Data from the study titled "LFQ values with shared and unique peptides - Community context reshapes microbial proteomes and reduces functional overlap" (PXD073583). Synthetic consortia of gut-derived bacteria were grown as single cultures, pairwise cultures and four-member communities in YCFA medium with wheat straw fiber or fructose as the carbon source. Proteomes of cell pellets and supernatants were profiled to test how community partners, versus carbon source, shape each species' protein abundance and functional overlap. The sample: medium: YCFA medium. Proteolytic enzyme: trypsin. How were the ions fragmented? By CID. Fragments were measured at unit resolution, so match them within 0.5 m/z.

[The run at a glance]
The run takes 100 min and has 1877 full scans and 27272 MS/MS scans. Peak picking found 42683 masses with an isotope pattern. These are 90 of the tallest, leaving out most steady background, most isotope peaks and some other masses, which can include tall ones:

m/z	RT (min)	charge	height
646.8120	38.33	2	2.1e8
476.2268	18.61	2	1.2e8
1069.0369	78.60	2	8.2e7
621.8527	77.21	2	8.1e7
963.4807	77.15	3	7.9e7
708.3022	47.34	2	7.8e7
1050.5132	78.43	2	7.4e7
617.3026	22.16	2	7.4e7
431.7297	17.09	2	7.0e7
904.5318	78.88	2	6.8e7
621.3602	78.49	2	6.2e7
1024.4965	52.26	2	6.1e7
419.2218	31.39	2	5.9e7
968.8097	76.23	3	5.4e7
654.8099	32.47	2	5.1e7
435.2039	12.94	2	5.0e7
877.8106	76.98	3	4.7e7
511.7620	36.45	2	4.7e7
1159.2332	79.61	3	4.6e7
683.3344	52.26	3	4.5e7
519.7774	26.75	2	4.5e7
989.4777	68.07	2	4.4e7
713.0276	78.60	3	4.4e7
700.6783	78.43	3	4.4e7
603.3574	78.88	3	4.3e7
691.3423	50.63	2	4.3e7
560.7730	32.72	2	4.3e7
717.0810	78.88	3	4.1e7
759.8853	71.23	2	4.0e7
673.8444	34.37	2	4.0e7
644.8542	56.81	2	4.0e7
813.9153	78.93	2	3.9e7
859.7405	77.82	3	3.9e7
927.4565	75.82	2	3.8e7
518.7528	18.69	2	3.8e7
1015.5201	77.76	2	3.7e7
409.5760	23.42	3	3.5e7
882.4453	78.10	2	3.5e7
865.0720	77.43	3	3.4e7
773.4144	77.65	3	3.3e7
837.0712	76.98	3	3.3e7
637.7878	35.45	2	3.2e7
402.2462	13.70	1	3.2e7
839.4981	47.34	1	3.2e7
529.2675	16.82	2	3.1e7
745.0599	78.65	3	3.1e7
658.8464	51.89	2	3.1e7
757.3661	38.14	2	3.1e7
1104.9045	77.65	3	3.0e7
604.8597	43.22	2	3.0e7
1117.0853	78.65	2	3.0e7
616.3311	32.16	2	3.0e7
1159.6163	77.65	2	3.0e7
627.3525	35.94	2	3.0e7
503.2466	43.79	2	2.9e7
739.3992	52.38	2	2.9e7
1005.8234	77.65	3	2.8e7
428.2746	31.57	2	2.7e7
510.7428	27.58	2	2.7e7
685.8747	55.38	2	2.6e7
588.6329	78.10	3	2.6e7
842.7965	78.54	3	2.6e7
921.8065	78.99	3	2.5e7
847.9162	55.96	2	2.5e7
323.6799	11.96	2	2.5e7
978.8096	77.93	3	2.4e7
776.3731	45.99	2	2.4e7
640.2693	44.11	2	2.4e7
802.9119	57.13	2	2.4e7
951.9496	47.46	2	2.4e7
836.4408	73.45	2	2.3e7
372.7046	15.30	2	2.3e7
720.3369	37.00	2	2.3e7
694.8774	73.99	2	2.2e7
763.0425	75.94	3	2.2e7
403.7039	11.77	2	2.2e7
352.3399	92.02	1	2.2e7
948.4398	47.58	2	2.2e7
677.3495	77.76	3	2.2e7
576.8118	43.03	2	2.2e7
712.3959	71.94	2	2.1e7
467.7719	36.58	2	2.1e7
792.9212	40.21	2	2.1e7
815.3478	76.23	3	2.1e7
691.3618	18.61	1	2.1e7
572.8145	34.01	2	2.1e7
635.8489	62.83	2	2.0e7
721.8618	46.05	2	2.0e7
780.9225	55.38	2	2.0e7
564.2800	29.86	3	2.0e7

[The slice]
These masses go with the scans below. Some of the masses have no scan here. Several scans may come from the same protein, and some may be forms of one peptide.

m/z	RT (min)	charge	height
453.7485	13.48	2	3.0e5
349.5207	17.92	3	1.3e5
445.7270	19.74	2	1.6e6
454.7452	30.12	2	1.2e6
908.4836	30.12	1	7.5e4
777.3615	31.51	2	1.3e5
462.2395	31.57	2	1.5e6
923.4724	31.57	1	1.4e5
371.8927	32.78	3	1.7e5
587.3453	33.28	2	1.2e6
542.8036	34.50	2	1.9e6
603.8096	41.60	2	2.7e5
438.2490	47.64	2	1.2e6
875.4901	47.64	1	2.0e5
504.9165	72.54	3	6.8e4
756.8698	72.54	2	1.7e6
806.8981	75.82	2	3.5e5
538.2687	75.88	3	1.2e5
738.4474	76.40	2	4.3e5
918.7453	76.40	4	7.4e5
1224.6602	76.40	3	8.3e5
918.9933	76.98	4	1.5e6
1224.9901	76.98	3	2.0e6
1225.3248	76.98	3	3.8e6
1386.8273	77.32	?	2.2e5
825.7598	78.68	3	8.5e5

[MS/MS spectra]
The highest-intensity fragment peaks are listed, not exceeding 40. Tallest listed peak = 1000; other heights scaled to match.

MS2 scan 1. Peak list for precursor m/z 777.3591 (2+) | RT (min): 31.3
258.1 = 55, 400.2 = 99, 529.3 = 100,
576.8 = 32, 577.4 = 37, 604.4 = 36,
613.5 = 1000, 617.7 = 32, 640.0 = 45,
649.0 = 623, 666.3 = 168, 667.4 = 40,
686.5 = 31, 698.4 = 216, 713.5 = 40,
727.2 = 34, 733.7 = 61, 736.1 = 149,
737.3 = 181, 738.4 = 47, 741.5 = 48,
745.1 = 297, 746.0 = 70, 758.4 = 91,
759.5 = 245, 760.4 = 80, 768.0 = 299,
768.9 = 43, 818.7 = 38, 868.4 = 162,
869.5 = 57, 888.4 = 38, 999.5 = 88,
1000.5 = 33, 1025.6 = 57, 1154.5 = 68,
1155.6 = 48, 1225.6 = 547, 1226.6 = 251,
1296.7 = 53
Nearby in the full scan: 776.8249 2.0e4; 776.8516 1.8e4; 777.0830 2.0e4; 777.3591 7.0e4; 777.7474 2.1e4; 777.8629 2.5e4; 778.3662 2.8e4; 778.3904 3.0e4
Top candidate: SAVAPEMMAHEGPAR, 90%
Fragment matches: b3 at 258.1, y4 at 400.2, y5 at 529.3, y11-H2O++ at 604.4, y11++ at 613.5, y12++ at 649.0, y6 at 666.3, y6 isotope at 667.4, b7 at 686.5, y13++ at 698.4, y7 at 737.3, y7 isotope at 738.4, y8 at 868.4, y8 isotope at 869.5, b9 at 888.4, y9 at 999.5, y9 isotope at 1000.5, b10 at 1025.6, b11 at 1154.5, b11 isotope at 1155.6, y11 at 1225.6, y11 isotope at 1226.6, y12 at 1296.7

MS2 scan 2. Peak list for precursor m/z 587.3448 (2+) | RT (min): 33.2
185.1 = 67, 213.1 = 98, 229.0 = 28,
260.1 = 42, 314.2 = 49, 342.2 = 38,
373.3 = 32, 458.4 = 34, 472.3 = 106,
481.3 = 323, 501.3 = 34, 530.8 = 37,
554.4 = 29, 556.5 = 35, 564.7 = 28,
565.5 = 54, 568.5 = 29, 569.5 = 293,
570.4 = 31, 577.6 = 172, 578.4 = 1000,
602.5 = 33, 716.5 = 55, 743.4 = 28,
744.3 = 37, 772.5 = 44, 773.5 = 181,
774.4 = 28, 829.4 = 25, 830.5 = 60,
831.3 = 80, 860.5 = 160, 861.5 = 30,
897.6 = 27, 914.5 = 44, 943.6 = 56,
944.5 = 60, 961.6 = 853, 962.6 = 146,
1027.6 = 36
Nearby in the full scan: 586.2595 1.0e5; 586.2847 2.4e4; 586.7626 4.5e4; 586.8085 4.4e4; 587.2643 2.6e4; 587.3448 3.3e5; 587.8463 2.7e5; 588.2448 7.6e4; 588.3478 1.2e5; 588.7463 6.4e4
Top candidate: LVTSGNTGAILK, 99%
Fragment matches: a2 at 185.1, b2 at 213.1, y2 at 260.1, b3 at 314.2, b5 at 458.4, y10-H2O++ at 472.3, y10++ at 481.3, y5 at 501.3, y11++ at 530.8, b6-H2O at 554.4, precursor-H2O++ at 578.4, y6 at 602.5, y7 at 716.5, y8 at 773.5, y8 isotope at 774.4, y9 at 860.5, y9 isotope at 861.5, b10-NH3 at 897.6, b10 at 914.5, y10-H2O at 943.6, y10-NH3 at 944.5, y10 at 961.6, y10 isotope at 962.6, b11 at 1027.6

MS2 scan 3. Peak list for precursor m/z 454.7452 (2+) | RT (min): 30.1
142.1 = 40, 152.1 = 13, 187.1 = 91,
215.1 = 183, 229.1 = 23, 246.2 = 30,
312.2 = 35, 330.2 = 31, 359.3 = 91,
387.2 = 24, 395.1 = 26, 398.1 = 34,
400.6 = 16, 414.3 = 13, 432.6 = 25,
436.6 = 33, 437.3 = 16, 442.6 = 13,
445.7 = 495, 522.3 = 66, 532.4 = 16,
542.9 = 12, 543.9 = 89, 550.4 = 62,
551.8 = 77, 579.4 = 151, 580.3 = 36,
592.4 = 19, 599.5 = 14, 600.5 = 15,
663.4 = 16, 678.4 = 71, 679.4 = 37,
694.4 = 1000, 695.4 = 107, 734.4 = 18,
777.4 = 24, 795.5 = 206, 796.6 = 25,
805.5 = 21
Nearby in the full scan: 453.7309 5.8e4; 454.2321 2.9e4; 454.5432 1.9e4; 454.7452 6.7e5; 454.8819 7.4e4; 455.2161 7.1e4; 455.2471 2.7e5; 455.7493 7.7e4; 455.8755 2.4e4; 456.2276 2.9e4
Top candidate: ITDGYLAR, 99%
Fragment matches: a2 at 187.1, b2 at 215.1, y2-NH3 at 229.1, y2 at 246.2, b3-H2O at 312.2, b3 at 330.2, y3 at 359.3, b4 at 387.2, precursor-H2O++ at 445.7, y4 at 522.3, b5 at 550.4, y5 at 579.4, y5 isotope at 580.3, y6 at 694.4, y6 isotope at 695.4, b7 at 734.4, y7-H2O at 777.4, y7 at 795.5, y7 isotope at 796.6

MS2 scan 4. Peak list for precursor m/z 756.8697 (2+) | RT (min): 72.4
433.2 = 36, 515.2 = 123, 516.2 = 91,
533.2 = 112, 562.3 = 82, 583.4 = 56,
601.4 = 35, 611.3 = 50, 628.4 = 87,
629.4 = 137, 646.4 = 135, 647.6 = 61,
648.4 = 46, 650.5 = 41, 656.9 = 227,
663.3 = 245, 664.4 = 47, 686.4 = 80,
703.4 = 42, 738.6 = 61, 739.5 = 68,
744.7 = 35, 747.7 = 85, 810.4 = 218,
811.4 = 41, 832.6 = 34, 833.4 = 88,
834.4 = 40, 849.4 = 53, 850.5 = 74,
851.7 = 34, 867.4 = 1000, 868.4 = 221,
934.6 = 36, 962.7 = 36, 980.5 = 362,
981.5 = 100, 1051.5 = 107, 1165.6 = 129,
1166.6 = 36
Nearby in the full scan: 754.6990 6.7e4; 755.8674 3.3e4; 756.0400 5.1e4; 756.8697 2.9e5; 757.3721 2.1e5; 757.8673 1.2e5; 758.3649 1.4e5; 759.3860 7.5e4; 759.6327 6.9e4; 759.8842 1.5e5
Top candidate: SLFNALGFTEEER, 99%
Fragment matches: y3 at 433.2, b5-H2O at 515.2, b5 at 533.2, y4 at 562.3, y10++ at 583.4, b6-H2O at 628.4, b6-NH3 at 629.4, b6 at 646.4, b6 isotope at 647.6, y11++ at 656.9, y5 at 663.3, y5 isotope at 664.4, b7-NH3 at 686.4, b7 at 703.4, precursor-H2O++ at 747.7, y6 at 810.4, y6 isotope at 811.4, b8-H2O at 832.6, b8-NH3 at 833.4, b8-NH3 isotope at 834.4, y7-H2O at 849.4, b8 at 850.5, b8 isotope at 851.7, y7 at 867.4, y7 isotope at 868.4, b9-NH3 at 934.6, y8 at 980.5, y8 isotope at 981.5, y9 at 1051.5, y10 at 1165.6, y10 isotope at 1166.6

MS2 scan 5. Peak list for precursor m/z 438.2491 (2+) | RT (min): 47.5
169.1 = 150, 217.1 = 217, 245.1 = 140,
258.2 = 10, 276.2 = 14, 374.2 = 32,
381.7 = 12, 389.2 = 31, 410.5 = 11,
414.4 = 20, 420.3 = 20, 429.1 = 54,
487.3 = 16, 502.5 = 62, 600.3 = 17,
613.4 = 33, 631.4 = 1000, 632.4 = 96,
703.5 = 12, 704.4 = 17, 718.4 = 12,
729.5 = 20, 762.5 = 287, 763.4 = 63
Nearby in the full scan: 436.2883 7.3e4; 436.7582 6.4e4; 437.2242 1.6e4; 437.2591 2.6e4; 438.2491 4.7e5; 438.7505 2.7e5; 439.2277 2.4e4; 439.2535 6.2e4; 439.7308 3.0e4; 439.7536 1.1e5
Top candidate: IMELLEK, 99%
Fragment matches: a2 at 217.1, b2 at 245.1, y2 at 276.2, b3 at 374.2, y3 at 389.2, precursor-H2O++ at 429.1, b4 at 487.3, y4 at 502.5, y5-H2O at 613.4, y5 at 631.4, y5 isotope at 632.4, b6 at 729.5, y6 at 762.5, y6 isotope at 763.4

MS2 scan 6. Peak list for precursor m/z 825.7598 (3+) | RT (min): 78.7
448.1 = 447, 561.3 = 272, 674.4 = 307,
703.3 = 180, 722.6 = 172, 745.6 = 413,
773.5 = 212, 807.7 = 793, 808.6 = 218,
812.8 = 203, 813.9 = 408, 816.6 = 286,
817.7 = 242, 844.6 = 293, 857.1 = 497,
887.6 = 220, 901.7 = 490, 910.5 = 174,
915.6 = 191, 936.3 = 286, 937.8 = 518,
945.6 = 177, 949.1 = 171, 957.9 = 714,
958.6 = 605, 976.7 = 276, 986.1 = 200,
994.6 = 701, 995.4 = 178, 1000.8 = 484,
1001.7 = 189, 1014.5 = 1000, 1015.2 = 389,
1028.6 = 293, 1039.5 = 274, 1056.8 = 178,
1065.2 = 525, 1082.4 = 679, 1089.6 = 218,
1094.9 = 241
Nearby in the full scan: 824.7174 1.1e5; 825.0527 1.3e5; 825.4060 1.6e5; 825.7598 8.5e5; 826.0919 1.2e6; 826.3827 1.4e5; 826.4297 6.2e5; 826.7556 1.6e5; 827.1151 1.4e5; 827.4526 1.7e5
Top candidate: EMLNPTSAIAGMGLGSTVALITDGR, 90%
Fragment matches: y4 at 448.1, y5 at 561.3, y6 at 674.4, b15++ at 722.6, y7 at 745.6, b7 at 773.5, b17-H2O++ or y17-H2O++ at 807.7, y17++ or b17++ at 816.6, y8 at 844.6, b18-H2O++ at 857.1, b19++ at 901.7, y9 at 945.6, b20-H2O++ at 949.1, y21++ at 994.6, b21++ at 1014.5, b10 at 1028.6, b22++ at 1065.2, y11 at 1089.6

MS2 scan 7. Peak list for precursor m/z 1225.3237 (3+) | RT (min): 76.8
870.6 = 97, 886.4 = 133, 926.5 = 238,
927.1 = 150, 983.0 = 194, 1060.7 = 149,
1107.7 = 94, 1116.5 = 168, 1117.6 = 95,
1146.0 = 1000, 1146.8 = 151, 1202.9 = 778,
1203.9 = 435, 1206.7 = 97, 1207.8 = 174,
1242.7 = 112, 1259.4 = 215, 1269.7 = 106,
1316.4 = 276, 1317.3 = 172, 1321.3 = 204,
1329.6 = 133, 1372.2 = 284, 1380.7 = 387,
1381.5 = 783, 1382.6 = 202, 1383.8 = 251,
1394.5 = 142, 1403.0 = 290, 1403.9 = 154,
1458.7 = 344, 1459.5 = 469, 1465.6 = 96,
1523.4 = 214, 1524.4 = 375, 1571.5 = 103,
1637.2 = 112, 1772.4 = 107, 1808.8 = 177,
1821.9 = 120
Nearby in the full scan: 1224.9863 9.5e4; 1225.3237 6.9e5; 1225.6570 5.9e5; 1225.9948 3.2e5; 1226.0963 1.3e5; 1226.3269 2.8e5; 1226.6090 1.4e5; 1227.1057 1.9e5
Top candidate: TVAENLEGVENLNPEVIRPIENPYLPN[Deamidated]GGIAVLK isolated at M+1, 15% / TVAENLEGVENLNPEVIRPIEN[Deamidated]PYLPNGGIAVLK isolated at M+1, 15%
Fragment matches under the best match: y10 at 983.0, y11 or y21++ at 1146.0, y22++ at 1202.9, y23++ at 1259.4, y24++ at 1316.4, y25-H2O++ at 1372.2, y25++ at 1380.7, b13 at 1383.8, b25++ at 1403.0, y27++ at 1458.7, y28++ at 1523.4, y30++ at 1637.2

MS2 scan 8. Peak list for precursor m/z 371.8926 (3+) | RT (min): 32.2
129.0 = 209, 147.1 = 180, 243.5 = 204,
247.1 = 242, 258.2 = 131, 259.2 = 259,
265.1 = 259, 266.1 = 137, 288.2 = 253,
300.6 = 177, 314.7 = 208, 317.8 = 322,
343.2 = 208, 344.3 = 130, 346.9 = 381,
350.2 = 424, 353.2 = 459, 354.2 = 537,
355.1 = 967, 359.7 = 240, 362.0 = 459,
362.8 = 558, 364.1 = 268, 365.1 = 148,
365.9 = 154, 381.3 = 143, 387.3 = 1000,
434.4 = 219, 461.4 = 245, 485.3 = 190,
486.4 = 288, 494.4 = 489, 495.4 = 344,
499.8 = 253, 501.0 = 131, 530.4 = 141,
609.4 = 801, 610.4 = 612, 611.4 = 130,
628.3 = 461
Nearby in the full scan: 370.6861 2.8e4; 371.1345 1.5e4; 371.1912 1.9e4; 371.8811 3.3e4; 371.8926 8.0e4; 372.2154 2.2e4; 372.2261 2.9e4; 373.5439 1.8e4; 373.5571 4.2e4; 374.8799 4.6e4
Top candidate: IKDGDVVVIR, 80%
Fragment matches: b5++ at 265.1, y2 at 288.2, b6++ at 314.7, b7++ at 364.1, precursor-H2O+++ at 365.9, y3 at 387.3, b9-H2O++ at 461.4, y4 at 486.4, b6 at 628.3

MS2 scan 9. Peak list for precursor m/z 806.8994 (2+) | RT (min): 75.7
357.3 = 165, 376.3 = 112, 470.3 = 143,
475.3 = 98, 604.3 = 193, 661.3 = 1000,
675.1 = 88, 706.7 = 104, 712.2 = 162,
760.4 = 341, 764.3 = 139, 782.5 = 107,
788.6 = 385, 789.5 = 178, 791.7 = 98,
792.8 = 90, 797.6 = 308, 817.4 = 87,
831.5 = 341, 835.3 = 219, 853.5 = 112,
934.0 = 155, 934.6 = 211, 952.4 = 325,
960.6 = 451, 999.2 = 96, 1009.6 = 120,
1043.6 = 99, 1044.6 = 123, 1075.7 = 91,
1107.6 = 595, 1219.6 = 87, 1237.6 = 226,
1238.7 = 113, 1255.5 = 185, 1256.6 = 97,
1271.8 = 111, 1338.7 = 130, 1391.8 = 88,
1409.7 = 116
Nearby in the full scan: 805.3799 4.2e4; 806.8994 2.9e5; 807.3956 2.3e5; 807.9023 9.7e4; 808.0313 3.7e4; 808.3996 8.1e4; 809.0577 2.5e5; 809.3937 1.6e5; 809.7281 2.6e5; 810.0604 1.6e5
Top candidate: SLSSMFEAVGEVTAGK, 99%
Fragment matches: b4-H2O at 357.3, y4 at 376.3, y5 at 475.3, y6 at 604.3, y7 at 661.3, y8 at 760.4, b7-H2O at 764.3, b7 at 782.5, precursor-H2O++ at 797.6, y9 at 831.5, b8 at 853.5, b9 at 952.4, y10 at 960.6, b10 at 1009.6, y11 at 1107.6, b12-H2O at 1219.6, b12 at 1237.6, y12 at 1238.7, b13 at 1338.7, b14-H2O at 1391.8, b14 at 1409.7

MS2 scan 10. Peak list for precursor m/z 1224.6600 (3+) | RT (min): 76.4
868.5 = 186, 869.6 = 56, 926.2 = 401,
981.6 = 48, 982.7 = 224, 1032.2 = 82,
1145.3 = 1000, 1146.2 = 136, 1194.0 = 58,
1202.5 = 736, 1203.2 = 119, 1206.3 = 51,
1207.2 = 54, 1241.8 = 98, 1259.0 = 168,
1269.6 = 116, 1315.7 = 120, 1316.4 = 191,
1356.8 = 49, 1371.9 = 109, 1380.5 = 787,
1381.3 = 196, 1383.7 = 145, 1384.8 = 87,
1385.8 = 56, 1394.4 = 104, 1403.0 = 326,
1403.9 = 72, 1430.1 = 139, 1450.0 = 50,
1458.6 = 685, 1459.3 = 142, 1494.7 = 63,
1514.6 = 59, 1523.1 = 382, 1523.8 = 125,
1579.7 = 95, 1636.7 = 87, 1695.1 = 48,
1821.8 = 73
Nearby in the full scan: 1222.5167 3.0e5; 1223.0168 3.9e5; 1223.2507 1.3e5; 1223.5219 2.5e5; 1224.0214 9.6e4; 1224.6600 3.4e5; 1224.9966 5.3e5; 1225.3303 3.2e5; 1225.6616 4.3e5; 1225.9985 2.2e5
Top candidate: TVAENLEGVENLNPEVIRPIENPYLPNGGIAVLK, 99%
Fragment matches: y9 at 868.5, y9 isotope at 869.6, y17++ at 926.2, y10 at 981.6, y18++ at 982.7, y19++ at 1032.2, y21++ at 1145.3, y22++ at 1202.5, b22-H2O++ at 1207.2, y12 at 1241.8, y23++ at 1259.0, b12 at 1269.6, y24++ at 1315.7, y25++ at 1380.5, b13 at 1383.7, b13 isotope at 1384.8, b25++ at 1403.0, y26++ at 1430.1, y27++ at 1458.6, y28++ at 1523.1, y29++ at 1579.7, y30++ at 1636.7, y16 at 1695.1, b17 at 1821.8

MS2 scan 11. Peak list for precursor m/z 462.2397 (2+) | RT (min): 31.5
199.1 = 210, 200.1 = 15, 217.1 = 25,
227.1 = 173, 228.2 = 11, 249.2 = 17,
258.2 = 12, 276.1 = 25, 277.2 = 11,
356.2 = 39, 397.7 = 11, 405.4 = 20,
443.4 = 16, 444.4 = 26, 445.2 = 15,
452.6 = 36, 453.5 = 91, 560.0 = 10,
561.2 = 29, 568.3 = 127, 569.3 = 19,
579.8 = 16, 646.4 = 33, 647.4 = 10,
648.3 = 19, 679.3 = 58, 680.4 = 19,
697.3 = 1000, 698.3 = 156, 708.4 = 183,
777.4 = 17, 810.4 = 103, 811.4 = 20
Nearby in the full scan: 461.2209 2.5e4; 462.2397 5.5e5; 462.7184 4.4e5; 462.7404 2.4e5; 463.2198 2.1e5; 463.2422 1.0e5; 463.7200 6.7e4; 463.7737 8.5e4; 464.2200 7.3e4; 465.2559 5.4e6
Top candidate: LLEYEEK, 99%
Fragment matches: a2 at 199.1, b2 at 227.1, y2 at 276.1, b3 at 356.2, precursor-H2O++ at 453.5, y4 at 568.3, y4 isotope at 569.3, b5 at 648.3, y5-H2O at 679.3, y5-H2O isotope at 680.4, y5 at 697.3, y5 isotope at 698.3, b6 at 777.4, y6 at 810.4, y6 isotope at 811.4

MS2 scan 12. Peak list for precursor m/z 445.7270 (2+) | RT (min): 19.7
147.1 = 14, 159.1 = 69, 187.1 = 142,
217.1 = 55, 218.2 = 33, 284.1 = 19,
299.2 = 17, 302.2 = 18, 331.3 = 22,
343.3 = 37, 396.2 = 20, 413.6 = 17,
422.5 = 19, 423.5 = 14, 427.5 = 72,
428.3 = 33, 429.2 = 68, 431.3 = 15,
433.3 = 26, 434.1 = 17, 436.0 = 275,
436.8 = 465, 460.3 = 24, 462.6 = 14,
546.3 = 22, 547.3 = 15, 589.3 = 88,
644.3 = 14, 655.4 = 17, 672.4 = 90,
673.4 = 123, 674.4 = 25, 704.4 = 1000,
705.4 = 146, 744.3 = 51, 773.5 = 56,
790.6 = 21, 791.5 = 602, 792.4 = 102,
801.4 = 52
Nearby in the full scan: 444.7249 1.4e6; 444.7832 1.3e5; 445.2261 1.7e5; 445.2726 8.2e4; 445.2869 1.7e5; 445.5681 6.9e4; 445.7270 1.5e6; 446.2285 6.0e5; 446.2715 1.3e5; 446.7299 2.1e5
Top candidate: VSDEELAK, 99%
Fragment matches: y1 at 147.1, a2 at 159.1, b2 at 187.1, y2 at 218.2, b3-H2O at 284.1, b3 at 302.2, y3 at 331.3, y7++ at 396.2, b4 at 431.3, precursor-H2O++ at 436.8, y4 at 460.3, y5 at 589.3, b6 at 673.4, b6 isotope at 674.4, y6 at 704.4, y6 isotope at 705.4, b7 at 744.3, y7-H2O at 773.5, y7 at 791.5, y7 isotope at 792.4

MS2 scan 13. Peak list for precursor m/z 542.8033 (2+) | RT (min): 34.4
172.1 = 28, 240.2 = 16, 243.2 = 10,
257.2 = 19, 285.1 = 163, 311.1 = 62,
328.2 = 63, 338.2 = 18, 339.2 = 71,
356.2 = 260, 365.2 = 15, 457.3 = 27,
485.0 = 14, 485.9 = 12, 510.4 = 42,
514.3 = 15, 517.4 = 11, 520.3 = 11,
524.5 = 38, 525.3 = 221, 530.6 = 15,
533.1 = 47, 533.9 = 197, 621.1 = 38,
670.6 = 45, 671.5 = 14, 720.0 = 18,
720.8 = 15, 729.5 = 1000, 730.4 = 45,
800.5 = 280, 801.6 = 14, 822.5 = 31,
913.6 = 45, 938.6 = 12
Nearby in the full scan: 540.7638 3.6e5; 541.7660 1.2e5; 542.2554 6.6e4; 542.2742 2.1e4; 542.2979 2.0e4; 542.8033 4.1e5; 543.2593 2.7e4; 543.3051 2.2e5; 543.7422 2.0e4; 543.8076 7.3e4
Top candidate: GNLAPDTGIVK, 98%
Fragment matches: b2 at 172.1, a3 at 257.2, b3 at 285.1, a4 at 328.2, b4-H2O at 338.2, b4-NH3 at 339.2, b4 at 356.2, y9++ at 457.3, precursor-H2O++ at 533.9, y7 at 729.5, y7 isotope at 730.4, y8 at 800.5, y8 isotope at 801.6, b9-NH3 at 822.5, y9 at 913.6

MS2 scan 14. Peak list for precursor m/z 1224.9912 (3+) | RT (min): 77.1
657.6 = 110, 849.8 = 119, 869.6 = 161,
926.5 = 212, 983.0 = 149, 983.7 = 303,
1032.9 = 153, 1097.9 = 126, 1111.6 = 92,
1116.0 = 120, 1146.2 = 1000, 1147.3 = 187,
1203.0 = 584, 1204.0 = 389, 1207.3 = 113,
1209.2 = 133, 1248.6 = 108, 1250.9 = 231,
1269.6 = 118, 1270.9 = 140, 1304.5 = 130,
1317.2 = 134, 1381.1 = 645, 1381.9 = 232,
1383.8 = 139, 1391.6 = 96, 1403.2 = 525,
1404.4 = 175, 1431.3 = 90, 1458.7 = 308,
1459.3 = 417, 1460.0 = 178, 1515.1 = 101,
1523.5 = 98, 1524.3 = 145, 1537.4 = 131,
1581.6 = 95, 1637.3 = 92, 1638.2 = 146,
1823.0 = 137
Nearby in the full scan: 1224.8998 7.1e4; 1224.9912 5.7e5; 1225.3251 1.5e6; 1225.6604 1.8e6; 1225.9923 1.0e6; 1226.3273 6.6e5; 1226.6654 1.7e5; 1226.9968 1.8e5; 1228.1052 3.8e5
Against scan 10, the neutral mass is about 0.99 Da heavier. Recurring here: that scan's b12, b13, b25++, y17++, y27++ and y28++.
Top candidate: TVAENLEGVENLNPEVIRPIENPYLPN[Deamidated]GGIAVLK, 80%
Fragment matches: y7 at 657.6, y9 at 869.6, y17++ at 926.5, y18++ or y10 at 983.0, y19++ at 1032.9, y22++ at 1203.0, b22-H2O++ at 1207.3, b12 at 1269.6, y25++ at 1381.1, b13 at 1383.8, b25++ at 1403.2, y27++ at 1458.7, y28++ at 1523.5, b28++ at 1537.4, y30++ at 1637.3

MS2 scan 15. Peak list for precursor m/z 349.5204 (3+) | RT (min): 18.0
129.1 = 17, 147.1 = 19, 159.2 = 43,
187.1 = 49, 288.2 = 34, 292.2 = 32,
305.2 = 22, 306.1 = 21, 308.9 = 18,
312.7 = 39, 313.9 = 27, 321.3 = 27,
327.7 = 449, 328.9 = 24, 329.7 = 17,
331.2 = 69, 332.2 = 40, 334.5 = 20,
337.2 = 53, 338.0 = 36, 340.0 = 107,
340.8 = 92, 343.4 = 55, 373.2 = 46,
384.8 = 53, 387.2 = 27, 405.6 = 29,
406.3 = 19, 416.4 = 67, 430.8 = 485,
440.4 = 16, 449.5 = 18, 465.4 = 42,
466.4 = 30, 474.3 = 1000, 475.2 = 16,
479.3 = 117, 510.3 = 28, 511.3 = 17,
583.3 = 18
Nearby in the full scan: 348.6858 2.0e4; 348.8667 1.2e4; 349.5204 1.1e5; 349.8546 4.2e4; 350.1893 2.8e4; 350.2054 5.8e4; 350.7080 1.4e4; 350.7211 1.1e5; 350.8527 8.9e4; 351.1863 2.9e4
Top candidate: no peptide assigned

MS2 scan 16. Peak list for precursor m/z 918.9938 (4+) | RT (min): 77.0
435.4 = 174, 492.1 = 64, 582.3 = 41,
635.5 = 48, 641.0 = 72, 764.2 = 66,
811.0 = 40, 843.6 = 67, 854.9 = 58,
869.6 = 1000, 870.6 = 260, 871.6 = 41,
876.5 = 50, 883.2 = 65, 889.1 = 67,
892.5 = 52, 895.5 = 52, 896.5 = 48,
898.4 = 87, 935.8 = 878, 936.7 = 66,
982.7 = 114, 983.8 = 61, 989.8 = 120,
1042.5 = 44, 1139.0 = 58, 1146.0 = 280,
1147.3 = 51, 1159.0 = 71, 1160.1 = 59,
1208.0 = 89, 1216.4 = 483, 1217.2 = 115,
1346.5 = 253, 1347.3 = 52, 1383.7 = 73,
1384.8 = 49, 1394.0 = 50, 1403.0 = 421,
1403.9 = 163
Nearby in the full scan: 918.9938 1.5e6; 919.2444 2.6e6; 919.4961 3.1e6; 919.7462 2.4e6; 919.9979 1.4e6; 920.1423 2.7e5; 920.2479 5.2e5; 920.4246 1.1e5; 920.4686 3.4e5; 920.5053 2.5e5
Top candidate: TVAENLEGVENLNPEVIRPIENPYLPN[Deamidated]GGIAVLK, 50%
Fragment matches: y9++ at 435.4, y10++ at 492.1, y21+++ at 764.2, y9 at 869.6, y9 isotope at 870.6, b9-H2O at 895.5, y10 at 982.7, y10 isotope at 983.8, b18++ at 989.8, b10 at 1042.5, y21++ or y11 at 1146.0, b22-NH3++ at 1208.0, b22++ at 1216.4, b24++ at 1346.5, b13 at 1383.7, b13 isotope at 1384.8, b25++ at 1403.0

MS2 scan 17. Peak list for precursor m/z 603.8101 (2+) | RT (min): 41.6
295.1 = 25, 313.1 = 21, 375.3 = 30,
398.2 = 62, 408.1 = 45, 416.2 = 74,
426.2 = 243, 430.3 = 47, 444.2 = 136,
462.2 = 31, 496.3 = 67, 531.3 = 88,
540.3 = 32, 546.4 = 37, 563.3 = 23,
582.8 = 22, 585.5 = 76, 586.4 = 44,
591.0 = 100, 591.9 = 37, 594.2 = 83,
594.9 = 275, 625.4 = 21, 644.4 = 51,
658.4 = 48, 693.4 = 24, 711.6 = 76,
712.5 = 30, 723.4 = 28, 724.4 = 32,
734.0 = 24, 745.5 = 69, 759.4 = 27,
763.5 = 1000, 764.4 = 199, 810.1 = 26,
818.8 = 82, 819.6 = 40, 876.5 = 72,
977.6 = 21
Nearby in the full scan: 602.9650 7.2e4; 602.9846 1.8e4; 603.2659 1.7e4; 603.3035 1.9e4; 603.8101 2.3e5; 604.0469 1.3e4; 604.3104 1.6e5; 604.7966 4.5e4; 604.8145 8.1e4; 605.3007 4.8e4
Top candidate: GN[Deamidated]GTIPAVYSAR, 85%
Fragment matches: b4-H2O at 313.1, a5 at 416.2, b5-H2O at 426.2, b5 at 444.2, y4 at 496.3, precursor-H2O++ at 594.9, b8-H2O at 693.4, y7-H2O at 745.5, y7 at 763.5, y7 isotope at 764.4, y8 at 876.5, y9 at 977.6

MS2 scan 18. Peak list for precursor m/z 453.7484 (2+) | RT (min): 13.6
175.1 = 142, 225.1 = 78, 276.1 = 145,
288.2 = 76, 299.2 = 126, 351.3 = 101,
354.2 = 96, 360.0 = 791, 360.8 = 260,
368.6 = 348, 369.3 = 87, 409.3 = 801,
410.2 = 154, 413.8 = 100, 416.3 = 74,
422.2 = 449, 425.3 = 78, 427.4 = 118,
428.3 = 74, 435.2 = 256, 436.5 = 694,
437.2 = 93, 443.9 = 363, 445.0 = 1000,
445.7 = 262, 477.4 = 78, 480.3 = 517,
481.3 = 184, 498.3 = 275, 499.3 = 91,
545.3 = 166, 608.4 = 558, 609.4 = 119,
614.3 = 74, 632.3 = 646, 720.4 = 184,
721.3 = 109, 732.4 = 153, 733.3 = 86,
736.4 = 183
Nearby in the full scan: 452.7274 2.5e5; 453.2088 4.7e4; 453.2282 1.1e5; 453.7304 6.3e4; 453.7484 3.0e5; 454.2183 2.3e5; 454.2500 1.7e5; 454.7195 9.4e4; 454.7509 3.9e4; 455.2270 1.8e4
Top candidate: GLQQAPHR, 99%
Fragment matches: y1 at 175.1, b3 at 299.2, y6++ at 368.6, y3 at 409.3, y7++ at 425.3, b4 at 427.4, precursor-H2O++ at 445.0, y4 at 480.3, b5 at 498.3, b5 isotope at 499.3, y5 at 608.4, y5 isotope at 609.4, b7 at 732.4, b7 isotope at 733.3, y6 at 736.4

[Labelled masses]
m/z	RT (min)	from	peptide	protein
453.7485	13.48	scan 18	GLQQAPHR	ilvD
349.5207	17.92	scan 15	no label	-
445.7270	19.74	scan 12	VSDEELAK	ilvD
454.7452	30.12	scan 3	ITDGYLAR	ilvD
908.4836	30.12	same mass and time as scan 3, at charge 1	ITDGYLAR	ilvD
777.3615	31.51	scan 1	SAVAPEMMAHEGPAR	ilvD
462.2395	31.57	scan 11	LLEYEEK	ilvD
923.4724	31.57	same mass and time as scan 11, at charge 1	LLEYEEK	ilvD
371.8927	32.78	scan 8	IKDGDVVVIR (uncertain)	ilvD, if the peptide is right
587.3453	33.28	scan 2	LVTSGNTGAILK	ilvD
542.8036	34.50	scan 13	GNLAPDTGIVK	ilvD
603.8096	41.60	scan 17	GN[Deamidated]GTIPAVYSAR	ilvD
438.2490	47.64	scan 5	IMELLEK	ilvD
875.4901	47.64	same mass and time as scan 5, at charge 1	IMELLEK	ilvD
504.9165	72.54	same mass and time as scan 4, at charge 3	SLFNALGFTEEER	ilvD
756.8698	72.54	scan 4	SLFNALGFTEEER	ilvD
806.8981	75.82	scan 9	SLSSMFEAVGEVTAGK	ilvD
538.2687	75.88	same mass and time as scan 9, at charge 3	SLSSMFEAVGEVTAGK	ilvD
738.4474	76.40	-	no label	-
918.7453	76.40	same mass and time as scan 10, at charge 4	TVAENLEGVENLNPEVIRPIENPYLPNGGIAVLK	ilvD
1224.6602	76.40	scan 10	TVAENLEGVENLNPEVIRPIENPYLPNGGIAVLK	ilvD
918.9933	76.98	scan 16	TVAENLEGVENLNPEVIRPIENPYLPN[Deamidated]GGIAVLK (uncertain)	ilvD, if the peptide is right
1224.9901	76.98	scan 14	TVAENLEGVENLNPEVIRPIENPYLPN[Deamidated]GGIAVLK (uncertain)	ilvD, if the peptide is right
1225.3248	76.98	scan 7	TVAENLEGVENLNPEVIRPIENPYLPN[Deamidated]GGIAVLK isolated at M+1 (only a guess)	ilvD, if the peptide is right
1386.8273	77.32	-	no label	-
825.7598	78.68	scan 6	EMLNPTSAIAGMGLGSTVALITDGR	ilvD

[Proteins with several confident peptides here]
- Scans 1, 2, 3, 4, 5, 6, 9, 10, 11, 12, 13, 17 and 18: 13 peptides of Dihydroxy-acid dehydratase (ilvD, A0A1M5PMW5, Butyrivibrio fibrisolvens). These scans cover residues 9-29, 156-171, 177-183, 213-224, 235-241, 344-388, 390-404, 442-466, 511-518, 530-537 and 541-552 of its 557 residues. Scans 7, 8, 14 and 16 may belong here too.